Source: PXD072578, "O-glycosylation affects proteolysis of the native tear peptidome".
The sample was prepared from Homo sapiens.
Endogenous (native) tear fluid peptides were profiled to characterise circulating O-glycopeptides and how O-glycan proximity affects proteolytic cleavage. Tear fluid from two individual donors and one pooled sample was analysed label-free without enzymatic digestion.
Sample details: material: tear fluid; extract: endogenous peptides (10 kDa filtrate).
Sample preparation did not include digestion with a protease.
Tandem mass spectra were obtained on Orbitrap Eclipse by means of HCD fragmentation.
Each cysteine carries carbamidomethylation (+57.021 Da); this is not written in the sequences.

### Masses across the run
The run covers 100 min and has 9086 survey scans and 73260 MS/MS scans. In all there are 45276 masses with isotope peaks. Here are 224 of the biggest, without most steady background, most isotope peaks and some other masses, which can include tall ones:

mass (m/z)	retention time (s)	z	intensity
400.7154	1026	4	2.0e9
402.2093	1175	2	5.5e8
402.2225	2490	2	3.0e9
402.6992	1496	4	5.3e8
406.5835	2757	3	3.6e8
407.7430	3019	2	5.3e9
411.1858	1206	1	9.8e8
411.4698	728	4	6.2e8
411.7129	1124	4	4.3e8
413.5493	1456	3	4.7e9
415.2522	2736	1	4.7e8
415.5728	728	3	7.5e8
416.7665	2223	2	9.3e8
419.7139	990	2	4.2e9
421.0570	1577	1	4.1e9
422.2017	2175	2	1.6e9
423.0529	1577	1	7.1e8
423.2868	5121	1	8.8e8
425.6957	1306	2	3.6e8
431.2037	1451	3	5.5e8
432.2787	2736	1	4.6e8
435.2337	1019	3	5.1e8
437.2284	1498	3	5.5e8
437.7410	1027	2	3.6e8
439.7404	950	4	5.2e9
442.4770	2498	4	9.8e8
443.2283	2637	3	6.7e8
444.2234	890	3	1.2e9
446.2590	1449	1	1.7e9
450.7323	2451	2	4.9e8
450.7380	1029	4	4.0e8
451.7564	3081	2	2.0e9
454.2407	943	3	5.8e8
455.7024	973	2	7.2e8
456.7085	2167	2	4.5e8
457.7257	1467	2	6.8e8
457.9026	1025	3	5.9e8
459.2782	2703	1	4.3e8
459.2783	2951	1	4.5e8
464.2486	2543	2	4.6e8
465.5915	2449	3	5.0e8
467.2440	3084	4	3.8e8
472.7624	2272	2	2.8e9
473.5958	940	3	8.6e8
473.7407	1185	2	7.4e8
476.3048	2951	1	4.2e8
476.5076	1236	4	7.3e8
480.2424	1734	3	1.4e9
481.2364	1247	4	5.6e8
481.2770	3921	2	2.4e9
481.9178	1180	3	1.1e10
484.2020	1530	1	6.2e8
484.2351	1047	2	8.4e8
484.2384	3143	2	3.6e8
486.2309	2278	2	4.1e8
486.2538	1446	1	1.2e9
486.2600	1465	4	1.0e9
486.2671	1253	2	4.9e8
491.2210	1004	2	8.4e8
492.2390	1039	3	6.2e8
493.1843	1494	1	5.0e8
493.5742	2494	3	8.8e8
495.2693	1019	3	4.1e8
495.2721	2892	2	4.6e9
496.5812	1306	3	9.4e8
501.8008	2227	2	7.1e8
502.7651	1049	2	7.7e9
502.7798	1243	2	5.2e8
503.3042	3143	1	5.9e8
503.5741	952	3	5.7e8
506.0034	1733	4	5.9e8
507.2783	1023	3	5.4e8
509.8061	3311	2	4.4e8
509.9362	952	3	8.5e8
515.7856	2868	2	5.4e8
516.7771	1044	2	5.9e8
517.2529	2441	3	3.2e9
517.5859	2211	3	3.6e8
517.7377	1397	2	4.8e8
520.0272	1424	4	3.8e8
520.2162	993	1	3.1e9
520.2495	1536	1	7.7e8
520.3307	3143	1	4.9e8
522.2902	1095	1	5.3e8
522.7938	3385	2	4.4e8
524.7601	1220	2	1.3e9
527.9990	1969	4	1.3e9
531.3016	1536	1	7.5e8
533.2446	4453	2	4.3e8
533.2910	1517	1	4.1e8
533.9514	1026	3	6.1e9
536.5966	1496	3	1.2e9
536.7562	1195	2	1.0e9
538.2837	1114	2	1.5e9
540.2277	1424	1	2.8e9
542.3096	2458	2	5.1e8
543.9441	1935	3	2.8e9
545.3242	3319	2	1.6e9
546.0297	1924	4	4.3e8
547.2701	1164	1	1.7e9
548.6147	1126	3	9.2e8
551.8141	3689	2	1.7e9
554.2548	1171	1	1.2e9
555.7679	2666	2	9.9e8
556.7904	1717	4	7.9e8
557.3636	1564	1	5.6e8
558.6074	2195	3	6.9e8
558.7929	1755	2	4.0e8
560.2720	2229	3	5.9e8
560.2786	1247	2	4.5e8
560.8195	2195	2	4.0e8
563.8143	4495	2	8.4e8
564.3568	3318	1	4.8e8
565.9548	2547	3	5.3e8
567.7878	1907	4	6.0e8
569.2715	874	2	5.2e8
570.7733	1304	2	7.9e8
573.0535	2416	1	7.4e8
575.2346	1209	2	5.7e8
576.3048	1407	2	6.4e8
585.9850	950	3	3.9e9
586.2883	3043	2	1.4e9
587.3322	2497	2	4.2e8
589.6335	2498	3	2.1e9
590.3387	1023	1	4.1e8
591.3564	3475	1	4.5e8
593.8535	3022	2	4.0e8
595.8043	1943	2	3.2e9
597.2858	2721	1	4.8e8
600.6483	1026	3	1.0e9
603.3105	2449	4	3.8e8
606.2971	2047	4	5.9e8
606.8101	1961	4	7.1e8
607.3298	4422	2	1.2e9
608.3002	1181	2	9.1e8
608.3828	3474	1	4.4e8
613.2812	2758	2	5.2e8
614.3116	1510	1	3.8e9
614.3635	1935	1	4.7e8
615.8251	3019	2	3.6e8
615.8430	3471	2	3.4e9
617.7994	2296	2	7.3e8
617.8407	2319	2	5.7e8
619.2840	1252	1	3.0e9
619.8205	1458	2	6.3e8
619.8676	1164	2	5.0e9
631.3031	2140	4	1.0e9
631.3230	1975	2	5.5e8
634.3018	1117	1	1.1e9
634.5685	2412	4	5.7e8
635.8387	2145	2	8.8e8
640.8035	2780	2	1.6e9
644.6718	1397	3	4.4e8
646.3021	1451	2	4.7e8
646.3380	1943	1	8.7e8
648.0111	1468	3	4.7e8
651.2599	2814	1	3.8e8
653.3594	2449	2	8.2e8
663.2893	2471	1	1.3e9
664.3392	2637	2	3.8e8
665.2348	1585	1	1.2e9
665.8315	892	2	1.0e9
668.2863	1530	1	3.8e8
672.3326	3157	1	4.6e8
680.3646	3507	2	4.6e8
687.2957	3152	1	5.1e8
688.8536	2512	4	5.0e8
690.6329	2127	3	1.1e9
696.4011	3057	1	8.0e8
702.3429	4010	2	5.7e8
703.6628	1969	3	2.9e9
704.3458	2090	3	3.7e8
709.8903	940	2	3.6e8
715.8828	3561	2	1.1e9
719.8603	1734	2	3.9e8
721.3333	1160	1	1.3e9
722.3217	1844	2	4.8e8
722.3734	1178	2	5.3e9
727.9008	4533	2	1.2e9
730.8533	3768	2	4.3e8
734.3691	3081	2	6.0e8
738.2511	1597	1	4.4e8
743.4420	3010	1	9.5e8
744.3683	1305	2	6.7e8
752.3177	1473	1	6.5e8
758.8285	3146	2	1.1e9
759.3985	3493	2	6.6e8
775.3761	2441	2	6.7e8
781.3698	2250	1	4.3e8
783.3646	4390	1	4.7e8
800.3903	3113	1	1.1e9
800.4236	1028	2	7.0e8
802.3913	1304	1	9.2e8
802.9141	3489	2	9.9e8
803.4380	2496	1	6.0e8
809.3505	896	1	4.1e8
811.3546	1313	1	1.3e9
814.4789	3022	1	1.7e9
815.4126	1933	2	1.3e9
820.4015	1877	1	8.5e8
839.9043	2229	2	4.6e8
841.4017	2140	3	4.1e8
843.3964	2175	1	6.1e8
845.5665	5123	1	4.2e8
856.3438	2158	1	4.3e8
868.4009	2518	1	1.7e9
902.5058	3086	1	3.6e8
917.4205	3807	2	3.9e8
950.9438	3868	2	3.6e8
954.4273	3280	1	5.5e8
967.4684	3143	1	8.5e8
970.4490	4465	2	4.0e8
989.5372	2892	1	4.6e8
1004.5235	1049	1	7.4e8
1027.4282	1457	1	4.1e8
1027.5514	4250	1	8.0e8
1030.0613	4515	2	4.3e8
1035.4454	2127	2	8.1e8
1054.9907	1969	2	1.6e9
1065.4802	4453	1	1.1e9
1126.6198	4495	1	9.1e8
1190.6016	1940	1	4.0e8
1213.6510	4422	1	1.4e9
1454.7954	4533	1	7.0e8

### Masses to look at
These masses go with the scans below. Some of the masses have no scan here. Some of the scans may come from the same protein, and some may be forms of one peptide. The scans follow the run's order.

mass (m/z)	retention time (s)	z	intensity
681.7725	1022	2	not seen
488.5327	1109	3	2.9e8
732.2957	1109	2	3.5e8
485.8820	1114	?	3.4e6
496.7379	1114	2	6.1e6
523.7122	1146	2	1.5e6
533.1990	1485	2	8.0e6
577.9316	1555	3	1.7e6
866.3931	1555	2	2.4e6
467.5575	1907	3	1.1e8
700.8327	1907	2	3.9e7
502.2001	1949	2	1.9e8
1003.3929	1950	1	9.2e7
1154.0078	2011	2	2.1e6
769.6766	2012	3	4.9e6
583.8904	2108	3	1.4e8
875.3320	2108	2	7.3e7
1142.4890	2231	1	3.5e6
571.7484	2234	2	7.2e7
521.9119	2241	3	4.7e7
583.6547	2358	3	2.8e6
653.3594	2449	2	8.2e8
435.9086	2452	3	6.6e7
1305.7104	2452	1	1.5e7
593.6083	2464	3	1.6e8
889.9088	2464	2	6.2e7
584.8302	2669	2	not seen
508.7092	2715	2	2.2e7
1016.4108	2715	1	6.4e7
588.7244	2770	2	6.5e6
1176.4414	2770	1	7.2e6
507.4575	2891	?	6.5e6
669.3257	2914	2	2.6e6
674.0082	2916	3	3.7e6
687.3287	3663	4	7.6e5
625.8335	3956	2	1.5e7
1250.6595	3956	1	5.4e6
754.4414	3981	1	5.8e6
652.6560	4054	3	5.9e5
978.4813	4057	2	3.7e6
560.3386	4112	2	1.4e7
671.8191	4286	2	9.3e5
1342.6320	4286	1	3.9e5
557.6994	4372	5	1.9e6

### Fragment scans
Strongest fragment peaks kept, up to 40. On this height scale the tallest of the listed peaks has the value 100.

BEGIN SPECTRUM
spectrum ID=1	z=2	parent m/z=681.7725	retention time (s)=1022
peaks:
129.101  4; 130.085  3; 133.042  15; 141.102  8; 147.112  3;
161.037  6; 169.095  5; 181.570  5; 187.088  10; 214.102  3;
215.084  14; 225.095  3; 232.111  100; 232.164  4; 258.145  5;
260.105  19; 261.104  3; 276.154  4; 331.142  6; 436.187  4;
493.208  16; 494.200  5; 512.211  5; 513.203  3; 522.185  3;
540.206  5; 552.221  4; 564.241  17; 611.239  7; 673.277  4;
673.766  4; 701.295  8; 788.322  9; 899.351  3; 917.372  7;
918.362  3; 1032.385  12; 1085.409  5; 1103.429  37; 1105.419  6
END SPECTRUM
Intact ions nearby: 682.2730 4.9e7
Best candidate: CVADESHAGCEK, probability 99%
Ions assigned: 147.11 -> y1+ | 276.15 -> y2+ | 436.19 -> y3+ | 493.21 -> y4+ | 564.24 -> y5+ | 701.30 -> y6+ | 788.32 -> y7+ | 917.37 -> y8+ | 1032.39 -> y9+ | 1103.43 -> y10+ | 552.22 -> y10++ | 260.11 -> b2+ | 331.14 -> b3+ | 129.10 -> y1-H2O+ | 130.09 -> y1-NH3+ | 258.15 -> y2-H2O+ | 899.35 -> y8-H2O+ | 1085.41 -> y10-H2O+ | 133.04 -> a1+ | 232.11 -> a2+ | 225.10 -> internal SH

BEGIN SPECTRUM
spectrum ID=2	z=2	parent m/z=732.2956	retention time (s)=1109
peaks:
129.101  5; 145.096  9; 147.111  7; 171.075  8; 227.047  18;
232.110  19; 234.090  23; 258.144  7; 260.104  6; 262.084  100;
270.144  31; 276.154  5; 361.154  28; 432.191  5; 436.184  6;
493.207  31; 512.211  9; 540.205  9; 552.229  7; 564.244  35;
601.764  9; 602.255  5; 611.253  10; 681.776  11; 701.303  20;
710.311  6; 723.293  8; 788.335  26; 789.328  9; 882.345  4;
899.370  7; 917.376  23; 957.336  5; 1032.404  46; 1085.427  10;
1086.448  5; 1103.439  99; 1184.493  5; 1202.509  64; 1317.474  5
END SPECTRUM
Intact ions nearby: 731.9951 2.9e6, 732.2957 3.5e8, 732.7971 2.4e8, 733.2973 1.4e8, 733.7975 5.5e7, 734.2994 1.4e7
Compared with scan 1, the neutral mass is about 101.05 Da heavier. The peaks in common include that scan's y4+, y5+, y6+, y7+, y8+, y9+, y10+ and y10++. Shifted by that mass: that scan's b2+ to 361.15 (b3+ here), b3+ to 432.19 (b4+ here).
Best candidate: TCVADESHAGCEK, probability 99%
Ions assigned: 147.11 -> y1+ | 276.15 -> y2+ | 436.18 -> y3+ | 493.21 -> y4+ | 564.24 -> y5+ | 701.30 -> y6+ | 788.34 -> y7+ | 917.38 -> y8+ | 1032.40 -> y9+ | 1103.44 -> y10+ | 552.23 -> y10++ | 1202.51 -> y11+ | 601.76 -> y11++ | 681.78 -> y12++ | 262.08 -> b2+ | 361.15 -> b3+ | 432.19 -> b4+ | 1317.47 -> b12+ | 129.10 -> y1-H2O+ | 258.14 -> y2-H2O+ | 899.37 -> y8-H2O+ | 1085.43 -> y10-H2O+ | 1184.49 -> y11-H2O+ | 882.35 -> b8-H2O+ | 234.09 -> a2+ | 723.29 -> precursor-H2O++ | 232.11 -> internal CV-CO | 260.10 -> internal CV

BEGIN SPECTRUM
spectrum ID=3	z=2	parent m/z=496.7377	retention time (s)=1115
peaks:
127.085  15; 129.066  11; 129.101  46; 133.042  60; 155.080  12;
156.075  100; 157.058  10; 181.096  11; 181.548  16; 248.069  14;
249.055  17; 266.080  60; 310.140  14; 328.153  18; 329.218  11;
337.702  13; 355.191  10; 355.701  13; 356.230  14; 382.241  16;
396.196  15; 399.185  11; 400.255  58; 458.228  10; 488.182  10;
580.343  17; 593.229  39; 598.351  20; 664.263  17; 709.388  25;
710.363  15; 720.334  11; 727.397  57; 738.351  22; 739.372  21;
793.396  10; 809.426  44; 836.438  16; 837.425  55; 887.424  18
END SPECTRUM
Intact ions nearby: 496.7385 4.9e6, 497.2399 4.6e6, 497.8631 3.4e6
Best candidate: KTVAPTECS, probability 99%
Ions assigned: 266.08 -> y2+ | 593.23 -> y5+ | 664.26 -> y6+ | 329.22 -> b3+ | 400.26 -> b4+ | 598.35 -> b6+ | 727.40 -> b7+ | 887.42 -> b8+ | 248.07 -> y2-H2O+ | 382.24 -> b4-H2O+ | 580.34 -> b6-H2O+ | 709.39 -> b7-H2O+ | 710.36 -> b7-NH3+ | 355.19 -> b7-H2O++ | 399.19 -> internal APTE | 488.18 -> internal PTEC | 133.04 -> immonium C(cam)

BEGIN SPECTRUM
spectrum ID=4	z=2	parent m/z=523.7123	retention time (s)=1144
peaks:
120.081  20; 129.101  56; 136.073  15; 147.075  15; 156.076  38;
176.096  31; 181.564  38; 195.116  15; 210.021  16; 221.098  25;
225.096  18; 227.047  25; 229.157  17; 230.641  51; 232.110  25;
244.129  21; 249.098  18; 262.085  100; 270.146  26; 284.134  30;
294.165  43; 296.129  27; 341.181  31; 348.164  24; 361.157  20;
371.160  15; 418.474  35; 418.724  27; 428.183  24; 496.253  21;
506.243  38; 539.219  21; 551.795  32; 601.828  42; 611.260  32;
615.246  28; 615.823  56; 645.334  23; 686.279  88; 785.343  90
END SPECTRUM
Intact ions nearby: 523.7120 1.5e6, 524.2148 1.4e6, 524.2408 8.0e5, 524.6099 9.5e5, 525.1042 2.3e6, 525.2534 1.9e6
Compared with scan 2, the neutral mass is about 417.17 Da lighter. The peaks in common include scan 2's b2+ and b3+. Moved by the same mass: that scan's y5+ to 147.08 (y2+ here), y6+ to 284.13 (y3+ here), y9+ to 615.25 (y6+ here), y10+ to 686.28 (y7+ here), y11+ to 785.34 (y8+ here).
Best candidate: TCVADESHAG, probability 90%
Ions assigned: 147.08 -> y2+ | 284.13 -> y3+ | 615.25 -> y6+ | 686.28 -> y7+ | 785.34 -> y8+ | 262.09 -> b2+ | 361.16 -> b3+

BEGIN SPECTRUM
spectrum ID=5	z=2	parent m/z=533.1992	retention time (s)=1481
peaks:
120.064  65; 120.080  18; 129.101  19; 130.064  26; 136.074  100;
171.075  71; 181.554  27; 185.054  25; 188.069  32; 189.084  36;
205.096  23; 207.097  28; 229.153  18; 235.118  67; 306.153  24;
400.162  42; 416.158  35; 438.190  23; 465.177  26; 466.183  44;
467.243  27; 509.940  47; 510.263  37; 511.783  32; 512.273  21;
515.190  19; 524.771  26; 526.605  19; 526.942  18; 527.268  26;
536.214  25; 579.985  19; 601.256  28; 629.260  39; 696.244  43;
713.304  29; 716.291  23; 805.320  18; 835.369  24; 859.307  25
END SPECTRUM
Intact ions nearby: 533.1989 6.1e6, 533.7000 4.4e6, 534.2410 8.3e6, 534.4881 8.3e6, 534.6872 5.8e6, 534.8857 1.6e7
Best candidate: DDPHACYST, probability 90%
Ions assigned: 120.06 -> y1+ | 207.10 -> y2+ | 465.18 -> b4+ | 536.21 -> b5+ | 696.24 -> b6+ | 859.31 -> b7+ | 189.08 -> y2-H2O+ | 136.07 -> immonium Y

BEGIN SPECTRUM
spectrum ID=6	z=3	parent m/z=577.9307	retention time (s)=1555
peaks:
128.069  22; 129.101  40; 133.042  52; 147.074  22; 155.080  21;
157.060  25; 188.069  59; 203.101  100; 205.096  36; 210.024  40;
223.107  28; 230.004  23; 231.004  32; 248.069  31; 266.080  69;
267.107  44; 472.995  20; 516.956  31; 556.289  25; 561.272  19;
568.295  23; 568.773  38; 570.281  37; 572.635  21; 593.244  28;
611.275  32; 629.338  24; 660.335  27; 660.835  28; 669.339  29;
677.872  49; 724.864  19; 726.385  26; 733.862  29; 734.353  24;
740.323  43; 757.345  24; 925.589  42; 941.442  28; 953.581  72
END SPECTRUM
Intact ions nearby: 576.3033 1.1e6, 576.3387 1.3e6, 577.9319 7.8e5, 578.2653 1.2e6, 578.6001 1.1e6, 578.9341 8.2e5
Best candidate: HEGSTVEKTVAPTECS, probability 90%
Ions assigned: 266.08 -> y2+ | 561.27 -> y10++ | 267.11 -> b2+ | 611.28 -> b6+ | 740.32 -> b7+ | 570.28 -> b11++ | 669.34 -> b13++ | 733.86 -> b14++ | 248.07 -> y2-H2O+ | 660.34 -> b13-H2O++ | 660.84 -> b13-NH3++ | 724.86 -> b14-H2O++ | 133.04 -> immonium C(cam)

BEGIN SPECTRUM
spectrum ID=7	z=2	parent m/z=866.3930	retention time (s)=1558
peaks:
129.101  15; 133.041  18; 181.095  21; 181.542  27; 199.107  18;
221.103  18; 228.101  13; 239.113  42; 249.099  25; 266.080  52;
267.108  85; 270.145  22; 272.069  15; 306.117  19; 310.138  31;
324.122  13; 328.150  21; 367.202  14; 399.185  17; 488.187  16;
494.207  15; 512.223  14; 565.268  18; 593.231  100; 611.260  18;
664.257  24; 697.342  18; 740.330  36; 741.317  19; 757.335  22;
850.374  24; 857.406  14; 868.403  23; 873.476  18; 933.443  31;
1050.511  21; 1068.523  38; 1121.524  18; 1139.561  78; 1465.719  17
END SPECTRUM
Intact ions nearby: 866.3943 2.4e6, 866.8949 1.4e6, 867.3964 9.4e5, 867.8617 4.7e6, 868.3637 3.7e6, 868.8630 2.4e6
The same neutral mass as scan 6, in a different charge state and at about the same time. Shared peaks include scan 6's b2+, b7+ and y2+.
Best candidate: HEGSTVEKTVAPTECS, probability 90%
Ions assigned: 266.08 -> y2+ | 593.23 -> y5+ | 664.26 -> y6+ | 1121.52 -> y10+ | 267.11 -> b2+ | 740.33 -> b7+ | 868.40 -> b8+ | 1068.52 -> b10+ | 1139.56 -> b11+ | 249.10 -> b2-H2O+ | 306.12 -> b3-H2O+ | 494.21 -> b5-H2O+ | 1050.51 -> b10-H2O+ | 239.11 -> a2+ | 857.41 -> precursor-H2O++ | 181.10 -> internal PT-H2O | 199.11 -> internal PT | 270.15 -> internal APT | 310.14 -> internal PTE-H2O | 328.15 -> internal PTE | 399.19 -> internal APTE | 133.04 -> immonium C(cam)

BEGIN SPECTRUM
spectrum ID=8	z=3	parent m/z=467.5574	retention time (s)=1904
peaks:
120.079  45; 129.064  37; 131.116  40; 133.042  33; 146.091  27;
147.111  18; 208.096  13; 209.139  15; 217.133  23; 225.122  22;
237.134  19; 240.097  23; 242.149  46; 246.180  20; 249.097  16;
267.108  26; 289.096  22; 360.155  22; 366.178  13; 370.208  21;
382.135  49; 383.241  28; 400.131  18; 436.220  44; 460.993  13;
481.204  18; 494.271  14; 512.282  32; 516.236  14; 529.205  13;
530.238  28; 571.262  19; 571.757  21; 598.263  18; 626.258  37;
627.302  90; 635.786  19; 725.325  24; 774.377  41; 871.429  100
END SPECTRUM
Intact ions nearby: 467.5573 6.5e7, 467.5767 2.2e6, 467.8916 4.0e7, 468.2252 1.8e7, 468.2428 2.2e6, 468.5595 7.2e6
Best candidate: LQQCPFDEHVK, probability 98%
Ions assigned: 147.11 -> y1+ | 246.18 -> y2+ | 383.24 -> y3+ | 512.28 -> y4+ | 774.38 -> y6+ | 871.43 -> y7+ | 436.22 -> y7++ | 516.24 -> y8++ | 242.15 -> b2+ | 370.21 -> b3+ | 530.24 -> b4+ | 494.27 -> y4-H2O+ | 571.26 -> y9-H2O++ | 571.76 -> y9-NH3++ | 635.79 -> y10-NH3++ | 225.12 -> b2-NH3+ | 209.14 -> internal HV-CO | 237.13 -> internal HV | 249.10 -> internal EH-H2O | 267.11 -> internal EH | 289.10 -> internal QC | 360.16 -> internal PFD | 366.18 -> internal EHV | 382.14 -> internal DEH | 481.20 -> internal DEHV | 529.21 -> internal FDEH | 626.26 -> internal PFDEH | 725.33 -> internal PFDEHV | 120.08 -> immonium F | 133.04 -> immonium C(cam)

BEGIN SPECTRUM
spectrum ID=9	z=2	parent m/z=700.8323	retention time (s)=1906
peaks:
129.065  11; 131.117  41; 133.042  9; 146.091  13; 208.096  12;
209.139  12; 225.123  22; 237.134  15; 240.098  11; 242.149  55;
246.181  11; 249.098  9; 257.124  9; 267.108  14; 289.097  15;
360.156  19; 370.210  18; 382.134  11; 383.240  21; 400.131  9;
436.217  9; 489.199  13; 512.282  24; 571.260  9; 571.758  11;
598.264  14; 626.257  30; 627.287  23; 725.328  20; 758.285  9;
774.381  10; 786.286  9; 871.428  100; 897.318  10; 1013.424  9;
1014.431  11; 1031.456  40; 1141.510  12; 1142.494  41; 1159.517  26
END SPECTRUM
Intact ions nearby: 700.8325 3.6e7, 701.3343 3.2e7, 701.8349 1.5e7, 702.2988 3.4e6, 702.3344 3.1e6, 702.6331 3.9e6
The same neutral mass as scan 8, at another charge and at about the same time. The peaks in common include scan 8's b2+, b3+, y2+, y3+, y4+, y6+, y7+ and y7++.
Best candidate: LQQCPFDEHVK, probability 95%
Ions assigned: 246.18 -> y2+ | 383.24 -> y3+ | 512.28 -> y4+ | 774.38 -> y6+ | 871.43 -> y7+ | 436.22 -> y7++ | 1031.46 -> y8+ | 1159.52 -> y9+ | 242.15 -> b2+ | 370.21 -> b3+ | 627.29 -> b5+ | 1014.43 -> y8-NH3+ | 1141.51 -> y9-H2O+ | 1142.49 -> y9-NH3+ | 571.26 -> y9-H2O++ | 225.12 -> b2-NH3+ | 209.14 -> internal HV-CO | 237.13 -> internal HV | 249.10 -> internal EH-H2O | 257.12 -> internal QQ | 267.11 -> internal EH | 289.10 -> internal QC | 360.16 -> internal PFD | 382.13 -> internal DEH | 489.20 -> internal PFDE | 626.26 -> internal PFDEH | 725.33 -> internal PFDEHV | 133.04 -> immonium C(cam) | 571.76 -> y9-H2O++ 13C

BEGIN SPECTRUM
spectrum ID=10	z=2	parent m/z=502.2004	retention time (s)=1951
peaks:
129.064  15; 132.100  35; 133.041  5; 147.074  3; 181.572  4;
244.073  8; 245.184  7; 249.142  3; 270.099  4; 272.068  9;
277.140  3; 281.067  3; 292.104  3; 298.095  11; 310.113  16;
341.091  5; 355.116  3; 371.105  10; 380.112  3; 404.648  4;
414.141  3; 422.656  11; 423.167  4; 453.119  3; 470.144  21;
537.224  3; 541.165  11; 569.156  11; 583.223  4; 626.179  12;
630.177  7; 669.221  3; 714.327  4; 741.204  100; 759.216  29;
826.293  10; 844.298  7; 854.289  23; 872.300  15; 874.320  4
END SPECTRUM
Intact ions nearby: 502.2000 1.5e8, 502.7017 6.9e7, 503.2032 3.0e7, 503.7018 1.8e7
Best candidate: ECCHGDLL, probability 90%
Ions assigned: 132.10 -> y1+ | 245.18 -> y2+ | 714.33 -> y6+ | 759.22 -> b6+ | 380.11 -> b6++ | 872.30 -> b7+ | 272.07 -> b2-H2O+ | 569.16 -> b4-H2O+ | 626.18 -> b5-H2O+ | 741.20 -> b6-H2O+ | 371.11 -> b6-H2O++ | 854.29 -> b7-H2O+ | 270.10 -> internal CH-CO | 298.10 -> internal CH | 310.11 -> internal HGD | 355.12 -> internal CHG | 470.14 -> internal CHGD | 133.04 -> immonium C(cam)

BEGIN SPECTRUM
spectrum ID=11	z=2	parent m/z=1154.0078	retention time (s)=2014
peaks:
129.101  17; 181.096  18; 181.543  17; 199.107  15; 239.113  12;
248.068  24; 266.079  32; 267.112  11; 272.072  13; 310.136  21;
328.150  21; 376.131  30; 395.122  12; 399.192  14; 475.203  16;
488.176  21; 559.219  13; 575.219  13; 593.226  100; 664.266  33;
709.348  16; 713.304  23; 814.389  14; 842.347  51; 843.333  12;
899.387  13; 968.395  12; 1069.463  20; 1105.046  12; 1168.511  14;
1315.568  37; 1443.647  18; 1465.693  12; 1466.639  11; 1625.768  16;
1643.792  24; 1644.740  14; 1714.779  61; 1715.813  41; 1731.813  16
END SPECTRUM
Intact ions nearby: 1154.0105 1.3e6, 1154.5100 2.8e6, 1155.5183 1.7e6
Against scan 7, this peptide measures about 575.23 Da heavier. The peaks in common include that scan's y2+, y5+ and y6+. Moved by the same mass: that scan's b2+ to 842.35 (b7+ here), b7+ to 1315.57 (b12+ here), b8+ to 1443.65 (b13+ here), b11+ to 1714.78 (b16+ here).
Best candidate: SCQVTHEGSTVEKTVAPTECS, probability 99%
Ions assigned: 266.08 -> y2+ | 395.12 -> y3+ | 593.23 -> y5+ | 664.27 -> y6+ | 1465.69 -> y14+ | 1731.81 -> y16+ | 248.07 -> b2+ | 376.13 -> b3+ | 475.20 -> b4+ | 713.30 -> b6+ | 842.35 -> b7+ | 1315.57 -> b12+ | 1443.65 -> b13+ | 1643.79 -> b15+ | 1714.78 -> b16+ | 575.22 -> y5-H2O+ | 559.22 -> b5-NH3+ | 968.40 -> b9-H2O+ | 1168.51 -> b11-H2O+ | 1625.77 -> b15-H2O+ | 199.11 -> internal PT | 239.11 -> internal TH | 267.11 -> internal HE | 328.15 -> internal PTE | 399.19 -> internal APTE

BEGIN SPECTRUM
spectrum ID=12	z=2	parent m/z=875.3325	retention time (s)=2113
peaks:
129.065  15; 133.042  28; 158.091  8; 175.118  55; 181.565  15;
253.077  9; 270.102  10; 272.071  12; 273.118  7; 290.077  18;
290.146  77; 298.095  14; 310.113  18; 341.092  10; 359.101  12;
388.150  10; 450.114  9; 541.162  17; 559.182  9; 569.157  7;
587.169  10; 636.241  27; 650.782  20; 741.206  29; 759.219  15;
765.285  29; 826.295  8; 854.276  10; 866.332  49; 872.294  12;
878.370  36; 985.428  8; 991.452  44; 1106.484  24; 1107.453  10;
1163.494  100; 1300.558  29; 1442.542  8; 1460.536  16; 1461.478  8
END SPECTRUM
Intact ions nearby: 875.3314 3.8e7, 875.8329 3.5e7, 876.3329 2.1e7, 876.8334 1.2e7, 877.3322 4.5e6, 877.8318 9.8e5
Against scan 10, this peptide measures about 746.26 Da heavier. Shared peaks include scan 10's b6+ and b7+. Moved by the same mass: that scan's y1+ to 878.37 (y7+ here), y2+ to 991.45 (y8+ here).
Best candidate: ECCHGDLLECADDR, probability 99%
Ions assigned: 175.12 -> y1+ | 290.15 -> y2+ | 636.24 -> y5+ | 765.29 -> y6+ | 878.37 -> y7+ | 991.45 -> y8+ | 1106.48 -> y9+ | 1163.49 -> y10+ | 1300.56 -> y11+ | 650.78 -> y11++ | 290.08 -> b2+ | 450.11 -> b3+ | 587.17 -> b4+ | 759.22 -> b6+ | 872.29 -> b7+ | 1460.54 -> b12+ | 158.09 -> y1-NH3+ | 273.12 -> y2-NH3+ | 388.15 -> y3-NH3+ | 272.07 -> b2-H2O+ | 569.16 -> b4-H2O+ | 741.21 -> b6-H2O+ | 866.33 -> precursor-H2O++ | 270.10 -> internal CH-CO | 298.10 -> internal CH | 310.11 -> internal HGD | 133.04 -> immonium C(cam)

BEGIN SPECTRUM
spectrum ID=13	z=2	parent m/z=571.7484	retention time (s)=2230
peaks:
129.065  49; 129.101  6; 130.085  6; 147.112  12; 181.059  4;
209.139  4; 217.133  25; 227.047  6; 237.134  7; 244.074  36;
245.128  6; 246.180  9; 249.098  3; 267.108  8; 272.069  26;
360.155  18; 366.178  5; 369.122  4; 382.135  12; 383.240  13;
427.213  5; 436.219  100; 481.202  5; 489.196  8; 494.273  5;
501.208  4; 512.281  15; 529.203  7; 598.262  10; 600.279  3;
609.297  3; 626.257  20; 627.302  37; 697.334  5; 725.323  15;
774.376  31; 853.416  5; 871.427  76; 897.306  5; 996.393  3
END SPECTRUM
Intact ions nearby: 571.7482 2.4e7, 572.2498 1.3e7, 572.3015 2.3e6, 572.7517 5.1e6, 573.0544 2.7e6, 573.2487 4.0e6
Compared with scan 9, this peptide measures about 258.17 Da lighter. Shared peaks include that scan's y2+, y3+, y4+, y6+, y7+ and y7++. Moved by the same mass: that scan's b5+ to 369.12 (b3+ here).
Best candidate: (pyro)-QCPFDEHVK, probability 99%
Ions assigned: 147.11 -> y1+ | 246.18 -> y2+ | 383.24 -> y3+ | 512.28 -> y4+ | 627.30 -> y5+ | 774.38 -> y6+ | 871.43 -> y7+ | 436.22 -> y7++ | 272.07 -> b2+ | 369.12 -> b3+ | 897.31 -> b7+ | 996.39 -> b8+ | 129.10 -> y1-H2O+ | 130.09 -> y1-NH3+ | 494.27 -> y4-H2O+ | 609.30 -> y5-H2O+ | 853.42 -> y7-H2O+ | 427.21 -> y7-H2O++ | 244.07 -> a2+ | 209.14 -> internal HV-CO | 217.13 -> internal PF-CO | 237.13 -> internal HV | 245.13 -> internal PF | 249.10 -> internal EH-H2O | 267.11 -> internal EH | 360.16 -> internal PFD | 366.18 -> internal EHV | 382.14 -> internal DEH | 481.20 -> internal DEHV | 489.20 -> internal PFDE | 529.20 -> internal FDEH | 626.26 -> internal PFDEH | 725.32 -> internal PFDEHV

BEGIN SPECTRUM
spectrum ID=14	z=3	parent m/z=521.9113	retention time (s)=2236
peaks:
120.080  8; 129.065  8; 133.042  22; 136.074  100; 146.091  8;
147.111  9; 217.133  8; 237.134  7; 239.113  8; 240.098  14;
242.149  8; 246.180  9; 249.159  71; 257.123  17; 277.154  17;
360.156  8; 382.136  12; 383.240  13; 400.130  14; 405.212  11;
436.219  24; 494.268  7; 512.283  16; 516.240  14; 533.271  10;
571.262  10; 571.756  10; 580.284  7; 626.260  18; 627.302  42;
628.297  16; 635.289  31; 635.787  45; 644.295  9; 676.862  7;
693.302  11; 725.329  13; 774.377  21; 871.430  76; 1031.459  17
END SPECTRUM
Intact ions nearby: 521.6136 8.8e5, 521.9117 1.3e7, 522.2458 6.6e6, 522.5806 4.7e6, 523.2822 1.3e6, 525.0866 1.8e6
Relative to scan 8, the neutral mass is about 163.06 Da heavier. The peaks in common include that scan's y1+, y2+, y3+, y4+, y6+, y7+, y7++ and y8++. Shifted by that mass: that scan's b2+ to 405.21 (b3+ here), b3+ to 533.27 (b4+ here), b4+ to 693.30 (b5+ here).
Best candidate: YLQQCPFDEHVK, probability 98%
Ions assigned: 147.11 -> y1+ | 246.18 -> y2+ | 383.24 -> y3+ | 512.28 -> y4+ | 627.30 -> y5+ | 774.38 -> y6+ | 871.43 -> y7+ | 436.22 -> y7++ | 1031.46 -> y8+ | 516.24 -> y8++ | 644.30 -> y10++ | 277.15 -> b2+ | 405.21 -> b3+ | 533.27 -> b4+ | 693.30 -> b5+ | 494.27 -> y4-H2O+ | 571.26 -> y9-H2O++ | 571.76 -> y9-NH3++ | 635.29 -> y10-H2O++ | 635.79 -> y10-NH3++ | 249.16 -> a2+ | 237.13 -> internal HV | 242.15 -> internal LQ | 257.12 -> internal QQ | 360.16 -> internal PFD | 382.14 -> internal DEH | 626.26 -> internal PFDEH | 725.33 -> internal PFDEHV | 120.08 -> immonium F | 133.04 -> immonium C(cam) | 136.07 -> immonium Y

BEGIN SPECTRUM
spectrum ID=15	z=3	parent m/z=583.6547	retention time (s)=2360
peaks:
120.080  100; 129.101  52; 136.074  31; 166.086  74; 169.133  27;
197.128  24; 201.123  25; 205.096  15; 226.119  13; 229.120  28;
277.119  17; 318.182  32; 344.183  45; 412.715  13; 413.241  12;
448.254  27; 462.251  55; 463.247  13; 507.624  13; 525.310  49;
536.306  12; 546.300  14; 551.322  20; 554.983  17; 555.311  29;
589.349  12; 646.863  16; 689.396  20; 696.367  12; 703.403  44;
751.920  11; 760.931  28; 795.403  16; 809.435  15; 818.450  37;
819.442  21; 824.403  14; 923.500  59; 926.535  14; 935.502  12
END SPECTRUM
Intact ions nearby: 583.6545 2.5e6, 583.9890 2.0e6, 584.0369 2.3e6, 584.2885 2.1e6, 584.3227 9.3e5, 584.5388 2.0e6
Best candidate: IDIDKTKVQNIHPVE, probability 90%
Ions assigned: 344.18 -> y3+ | 935.50 -> y8+ | 646.86 -> y11++ | 760.93 -> y13++ | 507.62 -> y13+++ | 818.45 -> y14++ | 229.12 -> b2+ | 703.40 -> b12++ | 751.92 -> b13++ | 809.44 -> y14-H2O++ | 201.12 -> a2+ | 462.25 -> internal NIHP

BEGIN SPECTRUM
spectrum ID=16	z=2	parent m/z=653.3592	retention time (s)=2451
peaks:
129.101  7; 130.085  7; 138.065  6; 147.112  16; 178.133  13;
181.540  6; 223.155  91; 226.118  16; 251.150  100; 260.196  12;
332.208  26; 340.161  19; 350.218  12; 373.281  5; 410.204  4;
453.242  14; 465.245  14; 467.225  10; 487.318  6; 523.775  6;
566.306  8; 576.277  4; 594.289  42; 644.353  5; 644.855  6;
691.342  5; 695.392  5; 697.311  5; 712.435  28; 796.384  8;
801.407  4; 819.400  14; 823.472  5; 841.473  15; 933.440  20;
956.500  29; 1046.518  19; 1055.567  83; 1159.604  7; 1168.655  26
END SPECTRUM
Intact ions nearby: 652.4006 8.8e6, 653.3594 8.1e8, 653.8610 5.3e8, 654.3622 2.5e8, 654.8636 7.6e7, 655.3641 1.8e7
Best candidate: HLVDEPQNLIK, probability 99%
Ions assigned: 147.11 -> y1+ | 260.20 -> y2+ | 373.28 -> y3+ | 487.32 -> y4+ | 712.44 -> y6+ | 841.47 -> y7+ | 956.50 -> y8+ | 1055.57 -> y9+ | 1168.66 -> y10+ | 251.15 -> b2+ | 350.22 -> b3+ | 465.25 -> b4+ | 594.29 -> b5+ | 691.34 -> b6+ | 819.40 -> b7+ | 410.20 -> b7++ | 933.44 -> b8+ | 467.23 -> b8++ | 1046.52 -> b9+ | 523.78 -> b9++ | 1159.60 -> b10+ | 129.10 -> y1-H2O+ | 130.09 -> y1-NH3+ | 823.47 -> y7-H2O+ | 332.21 -> b3-H2O+ | 576.28 -> b5-H2O+ | 223.16 -> a2+ | 644.35 -> precursor-H2O++ | 644.86 -> precursor-NH3++ | 226.12 -> internal PQ | 340.16 -> internal PQN | 453.24 -> internal PQNL

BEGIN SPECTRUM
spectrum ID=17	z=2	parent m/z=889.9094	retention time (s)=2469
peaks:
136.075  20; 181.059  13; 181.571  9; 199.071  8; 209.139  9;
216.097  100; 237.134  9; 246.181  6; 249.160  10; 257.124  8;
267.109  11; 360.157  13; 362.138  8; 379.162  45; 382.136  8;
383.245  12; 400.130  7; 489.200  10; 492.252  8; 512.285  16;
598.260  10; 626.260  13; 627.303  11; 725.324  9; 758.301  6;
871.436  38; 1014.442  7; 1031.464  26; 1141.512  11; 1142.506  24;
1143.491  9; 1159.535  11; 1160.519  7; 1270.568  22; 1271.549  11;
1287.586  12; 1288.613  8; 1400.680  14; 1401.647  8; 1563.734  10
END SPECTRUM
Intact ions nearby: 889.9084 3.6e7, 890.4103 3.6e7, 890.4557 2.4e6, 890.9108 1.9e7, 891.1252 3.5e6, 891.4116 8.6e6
Against scan 14, the neutral mass is about 215.09 Da heavier. Recurring here: scan 14's y2+, y3+, y4+, y5+, y7+ and y8+. Moved by the same mass: that scan's b2+ to 492.25 (b4+ here).
Best candidate: SQYLQQCPFDEHVK, probability 99%
Ions assigned: 246.18 -> y2+ | 383.25 -> y3+ | 512.29 -> y4+ | 627.30 -> y5+ | 871.44 -> y7+ | 1031.46 -> y8+ | 1159.54 -> y9+ | 1287.59 -> y10+ | 1400.68 -> y11+ | 1563.73 -> y12+ | 216.10 -> b2+ | 379.16 -> b3+ | 492.25 -> b4+ | 1014.44 -> y8-NH3+ | 1141.51 -> y9-H2O+ | 1142.51 -> y9-NH3+ | 1270.57 -> y10-NH3+ | 199.07 -> b2-NH3+ | 362.14 -> b3-NH3+ | 209.14 -> internal HV-CO | 237.13 -> internal HV | 257.12 -> internal QQ | 267.11 -> internal EH | 360.16 -> internal PFD | 382.14 -> internal DEH | 489.20 -> internal PFDE | 626.26 -> internal PFDEH | 725.32 -> internal PFDEHV | 136.08 -> immonium Y

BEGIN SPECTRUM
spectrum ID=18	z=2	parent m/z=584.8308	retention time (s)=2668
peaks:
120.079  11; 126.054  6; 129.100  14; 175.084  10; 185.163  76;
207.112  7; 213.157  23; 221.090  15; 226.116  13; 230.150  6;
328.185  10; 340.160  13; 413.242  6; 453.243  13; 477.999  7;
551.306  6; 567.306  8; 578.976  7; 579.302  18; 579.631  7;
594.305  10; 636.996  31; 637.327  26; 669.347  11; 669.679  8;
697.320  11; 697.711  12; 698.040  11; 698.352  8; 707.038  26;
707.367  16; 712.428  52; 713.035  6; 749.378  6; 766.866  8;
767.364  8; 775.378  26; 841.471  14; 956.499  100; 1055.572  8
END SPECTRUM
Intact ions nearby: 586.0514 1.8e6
Relative to scan 16, this peptide measures about 137.06 Da lighter. The peaks in common include that scan's y6+, y7+, y8+ and y9+. Shifted by that mass: scan 16's b3+ to 213.16 (b2+ here), b4+ to 328.19 (b3+ here).
Best candidate: LVDEPQNLIK, probability 90%
Ions assigned: 712.43 -> y6+ | 841.47 -> y7+ | 956.50 -> y8+ | 1055.57 -> y9+ | 213.16 -> b2+ | 328.19 -> b3+ | 129.10 -> y1-H2O+ | 185.16 -> a2+ | 226.12 -> internal PQ | 340.16 -> internal PQN | 453.24 -> internal PQNL

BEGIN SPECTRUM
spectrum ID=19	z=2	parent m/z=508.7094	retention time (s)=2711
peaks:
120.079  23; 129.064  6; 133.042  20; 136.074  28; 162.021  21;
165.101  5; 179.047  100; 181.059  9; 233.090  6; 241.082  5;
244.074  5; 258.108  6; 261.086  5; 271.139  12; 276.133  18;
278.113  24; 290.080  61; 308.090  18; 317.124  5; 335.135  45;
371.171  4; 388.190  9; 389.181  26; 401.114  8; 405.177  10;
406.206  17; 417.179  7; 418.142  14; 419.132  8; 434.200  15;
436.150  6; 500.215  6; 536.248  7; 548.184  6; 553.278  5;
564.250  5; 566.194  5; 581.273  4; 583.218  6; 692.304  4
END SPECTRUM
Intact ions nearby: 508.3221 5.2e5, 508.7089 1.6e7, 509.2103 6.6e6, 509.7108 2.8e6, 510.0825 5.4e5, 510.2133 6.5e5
Best candidate: YNGVFQEC, probability 99%
Ions assigned: 179.05 -> y1+ | 308.09 -> y2+ | 436.15 -> y3+ | 583.22 -> y4+ | 278.11 -> b2+ | 335.14 -> b3+ | 434.20 -> b4+ | 581.27 -> b5+ | 290.08 -> y2-H2O+ | 418.14 -> y3-H2O+ | 566.19 -> y4-NH3+ | 261.09 -> b2-NH3+ | 317.12 -> b3-H2O+ | 417.18 -> b4-NH3+ | 564.25 -> b5-NH3+ | 692.30 -> b6-NH3+ | 406.21 -> a4+ | 553.28 -> a5+ | 258.11 -> internal QE | 271.14 -> internal NGV | 276.13 -> internal FQ | 405.18 -> internal FQE | 120.08 -> immonium F | 133.04 -> immonium C(cam) | 136.07 -> immonium Y

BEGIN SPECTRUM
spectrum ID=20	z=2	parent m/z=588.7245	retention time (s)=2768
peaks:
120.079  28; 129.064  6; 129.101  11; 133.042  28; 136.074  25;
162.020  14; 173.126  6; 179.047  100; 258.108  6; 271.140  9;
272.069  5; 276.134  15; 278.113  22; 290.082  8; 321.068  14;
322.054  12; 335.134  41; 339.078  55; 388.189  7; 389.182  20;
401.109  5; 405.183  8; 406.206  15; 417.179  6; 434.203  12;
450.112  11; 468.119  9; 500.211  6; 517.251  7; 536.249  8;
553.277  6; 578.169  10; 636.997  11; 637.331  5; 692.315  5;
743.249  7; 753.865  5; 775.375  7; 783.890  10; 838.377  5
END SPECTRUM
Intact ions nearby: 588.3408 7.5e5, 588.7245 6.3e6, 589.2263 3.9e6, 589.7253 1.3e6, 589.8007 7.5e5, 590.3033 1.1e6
Against scan 19, the neutral mass is about 160.03 Da heavier. The peaks in common include scan 19's b2+, b3+, b4+ and y1+. Moved by the same mass: scan 19's y2+ to 468.12 (y3+ here), y4+ to 743.25 (y5+ here).
Best candidate: YNGVFQECC, probability 99%
Ions assigned: 179.05 -> y1+ | 339.08 -> y2+ | 468.12 -> y3+ | 743.25 -> y5+ | 278.11 -> b2+ | 335.13 -> b3+ | 434.20 -> b4+ | 838.38 -> b7+ | 321.07 -> y2-H2O+ | 450.11 -> y3-H2O+ | 578.17 -> y4-H2O+ | 417.18 -> b4-NH3+ | 406.21 -> a4+ | 258.11 -> internal QE | 271.14 -> internal NGV | 272.07 -> internal EC-H2O | 276.13 -> internal FQ | 290.08 -> internal EC | 120.08 -> immonium F | 133.04 -> immonium C(cam) | 136.07 -> immonium Y

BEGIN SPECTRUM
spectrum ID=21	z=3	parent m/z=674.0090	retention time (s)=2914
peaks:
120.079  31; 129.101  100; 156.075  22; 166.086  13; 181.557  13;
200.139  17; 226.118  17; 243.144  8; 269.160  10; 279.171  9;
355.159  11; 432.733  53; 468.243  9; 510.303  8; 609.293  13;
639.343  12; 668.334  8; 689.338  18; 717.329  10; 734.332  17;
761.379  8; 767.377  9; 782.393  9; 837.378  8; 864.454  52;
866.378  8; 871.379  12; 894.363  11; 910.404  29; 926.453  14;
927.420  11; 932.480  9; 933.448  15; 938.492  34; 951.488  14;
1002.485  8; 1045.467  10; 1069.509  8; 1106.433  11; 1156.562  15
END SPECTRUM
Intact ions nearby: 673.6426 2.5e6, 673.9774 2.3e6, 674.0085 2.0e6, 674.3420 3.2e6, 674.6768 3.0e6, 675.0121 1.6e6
Best candidate: GVINKPEAEMSPQELQLH, probability 90%
Ions assigned: 156.08 -> y1+ | 269.16 -> y2+ | 510.30 -> y4+ | 639.34 -> y5+ | 864.45 -> y7+ | 432.73 -> y7++ | 951.49 -> y8+ | 938.49 -> b9+ | 1156.56 -> b11+ | 129.10 -> a2+ | 668.33 -> precursor-NH3+++ | 226.12 -> internal PQ | 243.14 -> internal NK | 355.16 -> internal PQE | 468.24 -> internal PQEL

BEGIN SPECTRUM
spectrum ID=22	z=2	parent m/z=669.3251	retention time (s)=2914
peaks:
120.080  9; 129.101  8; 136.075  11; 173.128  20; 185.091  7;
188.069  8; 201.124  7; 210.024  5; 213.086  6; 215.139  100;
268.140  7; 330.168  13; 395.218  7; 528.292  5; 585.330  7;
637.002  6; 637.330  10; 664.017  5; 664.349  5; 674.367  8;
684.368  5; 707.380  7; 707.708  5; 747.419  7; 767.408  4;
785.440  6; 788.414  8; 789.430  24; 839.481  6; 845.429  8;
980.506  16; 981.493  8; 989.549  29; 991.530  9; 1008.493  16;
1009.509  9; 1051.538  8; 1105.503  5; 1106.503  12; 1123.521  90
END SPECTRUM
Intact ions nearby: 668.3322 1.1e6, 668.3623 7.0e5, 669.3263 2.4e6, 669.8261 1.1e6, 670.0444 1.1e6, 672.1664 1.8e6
Best candidate: QRIFENGYDPV, probability 98%
Ions assigned: 215.14 -> y2+ | 330.17 -> y3+ | 674.37 -> b5+ | 788.41 -> b6+ | 845.43 -> b7+ | 1008.49 -> b8+ | 1123.52 -> b9+ | 268.14 -> b2-NH3+ | 528.29 -> b4-NH3+ | 1105.50 -> b9-H2O+ | 1106.50 -> b9-NH3+ | 185.09 -> internal DP-CO | 213.09 -> internal DP | 120.08 -> immonium F | 136.08 -> immonium Y

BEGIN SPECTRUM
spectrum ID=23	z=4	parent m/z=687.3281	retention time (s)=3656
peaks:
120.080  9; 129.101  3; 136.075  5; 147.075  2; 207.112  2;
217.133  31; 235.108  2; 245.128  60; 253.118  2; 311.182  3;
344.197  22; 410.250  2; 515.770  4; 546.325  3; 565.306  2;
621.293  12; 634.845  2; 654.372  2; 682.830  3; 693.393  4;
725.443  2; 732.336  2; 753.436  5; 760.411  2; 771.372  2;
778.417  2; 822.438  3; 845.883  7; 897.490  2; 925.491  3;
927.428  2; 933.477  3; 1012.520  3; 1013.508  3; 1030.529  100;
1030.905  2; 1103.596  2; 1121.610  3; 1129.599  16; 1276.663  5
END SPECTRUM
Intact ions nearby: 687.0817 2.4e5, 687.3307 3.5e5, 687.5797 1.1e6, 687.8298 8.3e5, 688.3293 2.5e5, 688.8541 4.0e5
Best candidate: GVLRDDDKNNDGYIDYAEFAKSLQ, probability 90%
Ions assigned: 147.08 -> y1+ | 546.33 -> y5+ | 693.39 -> y6+ | 822.44 -> y7+ | 771.37 -> b7+ | 1013.51 -> b9+ | 845.88 -> b15++ | 927.43 -> b16++ | 129.10 -> a2+ | 682.83 -> precursor-H2O++++ | 120.08 -> immonium F | 136.08 -> immonium Y

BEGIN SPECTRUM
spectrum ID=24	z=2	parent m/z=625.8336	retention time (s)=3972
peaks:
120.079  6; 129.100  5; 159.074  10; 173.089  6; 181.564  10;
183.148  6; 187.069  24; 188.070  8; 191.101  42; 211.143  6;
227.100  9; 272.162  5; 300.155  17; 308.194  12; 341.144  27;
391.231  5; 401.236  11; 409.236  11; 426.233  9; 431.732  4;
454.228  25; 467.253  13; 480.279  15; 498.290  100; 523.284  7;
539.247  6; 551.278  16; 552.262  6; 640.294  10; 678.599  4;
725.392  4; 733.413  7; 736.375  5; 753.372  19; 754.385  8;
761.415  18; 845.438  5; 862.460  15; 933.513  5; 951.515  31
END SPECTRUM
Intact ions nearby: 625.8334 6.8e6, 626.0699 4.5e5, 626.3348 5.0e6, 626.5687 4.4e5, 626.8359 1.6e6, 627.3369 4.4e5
Best candidate: DAIPENLPPLTA, probability 99%
Ions assigned: 191.10 -> y2+ | 401.24 -> y4+ | 498.29 -> y5+ | 951.52 -> y9+ | 187.07 -> b2+ | 300.16 -> b3+ | 640.29 -> b6+ | 753.37 -> b7+ | 173.09 -> y2-H2O+ | 480.28 -> y5-H2O+ | 933.51 -> y9-H2O+ | 159.07 -> a2+ | 272.16 -> a3+ | 183.15 -> internal IP-CO | 211.14 -> internal IP | 227.10 -> internal PE | 308.19 -> internal LPP | 341.14 -> internal PEN | 454.23 -> internal IPEN | 551.28 -> internal PENLP

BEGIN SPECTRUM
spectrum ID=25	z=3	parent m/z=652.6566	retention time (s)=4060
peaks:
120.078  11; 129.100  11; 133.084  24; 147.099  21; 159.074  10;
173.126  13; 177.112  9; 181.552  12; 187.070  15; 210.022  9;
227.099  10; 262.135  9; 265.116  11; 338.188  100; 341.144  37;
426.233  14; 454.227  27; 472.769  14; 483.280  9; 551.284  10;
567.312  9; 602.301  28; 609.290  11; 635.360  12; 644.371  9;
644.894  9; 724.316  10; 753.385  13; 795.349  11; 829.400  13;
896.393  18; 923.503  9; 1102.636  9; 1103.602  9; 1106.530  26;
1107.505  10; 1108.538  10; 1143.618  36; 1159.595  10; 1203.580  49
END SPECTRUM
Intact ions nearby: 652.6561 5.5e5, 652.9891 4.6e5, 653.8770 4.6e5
Relative to scan 24, the neutral mass is about 705.30 Da heavier. Shared peaks include that scan's b2+ and b7+. Moved by the same mass: scan 24's y2+ to 896.39 (y8+ here), y4+ to 1106.53 (y10+ here), y5+ to 1203.58 (y11+ here).
Best candidate: DAIPENLPPLTADFAEDK, probability 90%
Ions assigned: 262.14 -> y2+ | 609.29 -> y5+ | 724.32 -> y6+ | 795.35 -> y7+ | 896.39 -> y8+ | 1106.53 -> y10+ | 1203.58 -> y11+ | 602.30 -> y11++ | 187.07 -> b2+ | 753.39 -> b7+ | 129.10 -> y1-H2O+ | 1143.62 -> b11-H2O+ | 159.07 -> a2+ | 341.14 -> internal PEN | 454.23 -> internal IPEN | 120.08 -> immonium F

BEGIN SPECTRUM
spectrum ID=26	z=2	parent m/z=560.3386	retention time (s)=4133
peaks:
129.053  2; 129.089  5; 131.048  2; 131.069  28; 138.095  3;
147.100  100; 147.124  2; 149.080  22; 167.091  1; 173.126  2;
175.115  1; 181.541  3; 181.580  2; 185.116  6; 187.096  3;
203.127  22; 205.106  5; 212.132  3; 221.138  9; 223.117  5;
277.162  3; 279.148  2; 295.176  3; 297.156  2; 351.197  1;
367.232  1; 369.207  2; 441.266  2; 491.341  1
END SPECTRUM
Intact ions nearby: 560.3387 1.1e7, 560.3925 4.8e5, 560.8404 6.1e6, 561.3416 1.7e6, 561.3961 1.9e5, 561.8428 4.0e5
Best candidate: no peptide assigned

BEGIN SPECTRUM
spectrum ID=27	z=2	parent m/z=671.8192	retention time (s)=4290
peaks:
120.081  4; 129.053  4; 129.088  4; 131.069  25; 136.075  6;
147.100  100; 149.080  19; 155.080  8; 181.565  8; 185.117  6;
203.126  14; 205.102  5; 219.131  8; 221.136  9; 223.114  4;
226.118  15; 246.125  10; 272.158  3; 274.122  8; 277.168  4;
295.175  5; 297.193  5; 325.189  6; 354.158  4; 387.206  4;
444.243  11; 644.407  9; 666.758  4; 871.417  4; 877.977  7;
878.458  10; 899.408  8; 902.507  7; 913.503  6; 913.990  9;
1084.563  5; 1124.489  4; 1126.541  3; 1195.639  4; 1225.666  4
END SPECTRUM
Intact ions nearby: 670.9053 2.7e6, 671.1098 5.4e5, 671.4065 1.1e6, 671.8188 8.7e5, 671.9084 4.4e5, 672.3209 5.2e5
Best candidate: CLISDFYPGAVT, probability 90%
Ions assigned: 219.13 -> y2+ | 444.24 -> y5+ | 274.12 -> b2+ | 387.21 -> b3+ | 899.41 -> b7+ | 1124.49 -> b10+ | 272.16 -> y3-H2O+ | 246.13 -> a2+ | 120.08 -> immonium F | 136.08 -> immonium Y

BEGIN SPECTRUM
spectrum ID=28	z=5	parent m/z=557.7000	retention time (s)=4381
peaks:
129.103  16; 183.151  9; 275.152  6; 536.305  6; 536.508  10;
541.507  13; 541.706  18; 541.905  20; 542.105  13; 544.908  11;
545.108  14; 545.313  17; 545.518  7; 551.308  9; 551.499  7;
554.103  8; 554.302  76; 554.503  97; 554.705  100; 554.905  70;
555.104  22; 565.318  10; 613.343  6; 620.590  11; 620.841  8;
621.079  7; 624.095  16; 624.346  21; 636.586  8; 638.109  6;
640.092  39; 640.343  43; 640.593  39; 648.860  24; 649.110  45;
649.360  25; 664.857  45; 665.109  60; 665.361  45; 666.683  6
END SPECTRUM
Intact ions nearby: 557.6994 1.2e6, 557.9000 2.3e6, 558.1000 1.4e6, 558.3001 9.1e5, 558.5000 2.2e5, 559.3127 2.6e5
Best candidate: no reliable match

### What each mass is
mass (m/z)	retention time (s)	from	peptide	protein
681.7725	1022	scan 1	CVADESHAGCEK	ALB of Bos taurus, a contaminant
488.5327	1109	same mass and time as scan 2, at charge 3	TCVADESHAGCEK	ALB of Bos taurus, a contaminant
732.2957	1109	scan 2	TCVADESHAGCEK	ALB of Bos taurus, a contaminant
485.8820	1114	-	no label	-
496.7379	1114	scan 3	KTVAPTECS	Immunoglobulin lambda-1 light chain (P0DOX8) (or a close relative)
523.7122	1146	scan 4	TCVADESHAG	ALB of Bos taurus, a contaminant
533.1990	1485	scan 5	DDPHACYST	ALB of Bos taurus, a contaminant
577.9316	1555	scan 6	HEGSTVEKTVAPTECS	Immunoglobulin lambda-1 light chain (P0DOX8) (or a close relative)
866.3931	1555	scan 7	HEGSTVEKTVAPTECS	Immunoglobulin lambda-1 light chain (P0DOX8) (or a close relative)
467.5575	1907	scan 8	LQQCPFDEHVK	ALB of Bos taurus, a contaminant
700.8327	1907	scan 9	LQQCPFDEHVK	ALB of Bos taurus, a contaminant
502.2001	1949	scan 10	ECCHGDLL	ALB of Bos taurus, a contaminant
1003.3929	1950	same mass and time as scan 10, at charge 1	ECCHGDLL	ALB of Bos taurus, a contaminant
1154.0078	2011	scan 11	SCQVTHEGSTVEKTVAPTECS	Immunoglobulin lambda-1 light chain (P0DOX8) (or a close relative)
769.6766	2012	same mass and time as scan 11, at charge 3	SCQVTHEGSTVEKTVAPTECS	Immunoglobulin lambda-1 light chain (P0DOX8) (or a close relative)
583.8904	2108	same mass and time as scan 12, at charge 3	ECCHGDLLECADDR	ALB of Bos taurus, a contaminant
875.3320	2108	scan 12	ECCHGDLLECADDR	ALB of Bos taurus, a contaminant
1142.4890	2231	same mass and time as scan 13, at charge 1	(pyro)-QCPFDEHVK	ALB of Bos taurus, a contaminant
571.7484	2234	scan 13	(pyro)-QCPFDEHVK	ALB of Bos taurus, a contaminant
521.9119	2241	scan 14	YLQQCPFDEHVK	ALB of Bos taurus, a contaminant
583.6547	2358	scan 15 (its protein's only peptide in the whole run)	IDIDKTKVQNIHPVE	NUCB2 (rests on one peptide)
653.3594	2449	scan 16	HLVDEPQNLIK	ALB of Bos taurus, a contaminant
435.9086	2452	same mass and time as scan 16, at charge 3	HLVDEPQNLIK	ALB of Bos taurus, a contaminant
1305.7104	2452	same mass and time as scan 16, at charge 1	HLVDEPQNLIK	ALB of Bos taurus, a contaminant
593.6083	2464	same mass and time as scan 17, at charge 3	SQYLQQCPFDEHVK	ALB of Bos taurus, a contaminant
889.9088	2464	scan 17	SQYLQQCPFDEHVK	ALB of Bos taurus, a contaminant
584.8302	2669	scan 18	LVDEPQNLIK	ALB of Bos taurus, a contaminant
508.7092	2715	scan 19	YNGVFQEC	ALB of Bos taurus, a contaminant
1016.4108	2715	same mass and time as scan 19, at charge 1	YNGVFQEC	ALB of Bos taurus, a contaminant
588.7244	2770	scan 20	YNGVFQECC	ALB of Bos taurus, a contaminant
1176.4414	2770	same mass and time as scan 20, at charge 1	YNGVFQECC	ALB of Bos taurus, a contaminant
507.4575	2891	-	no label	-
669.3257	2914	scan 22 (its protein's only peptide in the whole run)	QRIFENGYDPV	ELANE (rests on one peptide)
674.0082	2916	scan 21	GVINKPEAEMSPQELQLH	MCFD2
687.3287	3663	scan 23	GVLRDDDKNNDGYIDYAEFAKSLQ	MCFD2
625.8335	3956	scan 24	DAIPENLPPLTA	ALB of Bos taurus, a contaminant
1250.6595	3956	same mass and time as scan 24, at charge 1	DAIPENLPPLTA	ALB of Bos taurus, a contaminant
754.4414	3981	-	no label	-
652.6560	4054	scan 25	DAIPENLPPLTADFAEDK	ALB of Bos taurus, a contaminant
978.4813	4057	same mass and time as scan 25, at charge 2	DAIPENLPPLTADFAEDK	ALB of Bos taurus, a contaminant
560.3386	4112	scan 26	no label	-
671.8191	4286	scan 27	CLISDFYPGAVT	Immunoglobulin lambda-1 light chain (P0DOX8) (or a close relative)
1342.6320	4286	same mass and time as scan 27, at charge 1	CLISDFYPGAVT	Immunoglobulin lambda-1 light chain (P0DOX8) (or a close relative)
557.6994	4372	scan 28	no label	-

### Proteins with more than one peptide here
- Scans 1, 2, 4, 5, 8, 9, 10, 12, 13, 14, 16, 17, 18, 19, 20, 24 and 25: 16 peptides of Albumin (ALB, P02769, Bos taurus), a common contaminant. These scans cover residues 52-65, 76-88, 184-192, 267-280, 319-336, 387-395 and 402-412 of its 607 residues.
- Scans 3, 6, 7, 11 and 27: 4 peptides of Immunoglobulin lambda-1 light chain (P0DOX8). These scans cover residues 138-149 and 196-216 of its 216 residues. Each could also come from a close relative.
- Scans 21 and 23: 2 peptides of Multiple coagulation factor deficiency protein 2 (MCFD2, Q8NI22). These scans cover residues 58-75 and 123-146 of its 146 residues.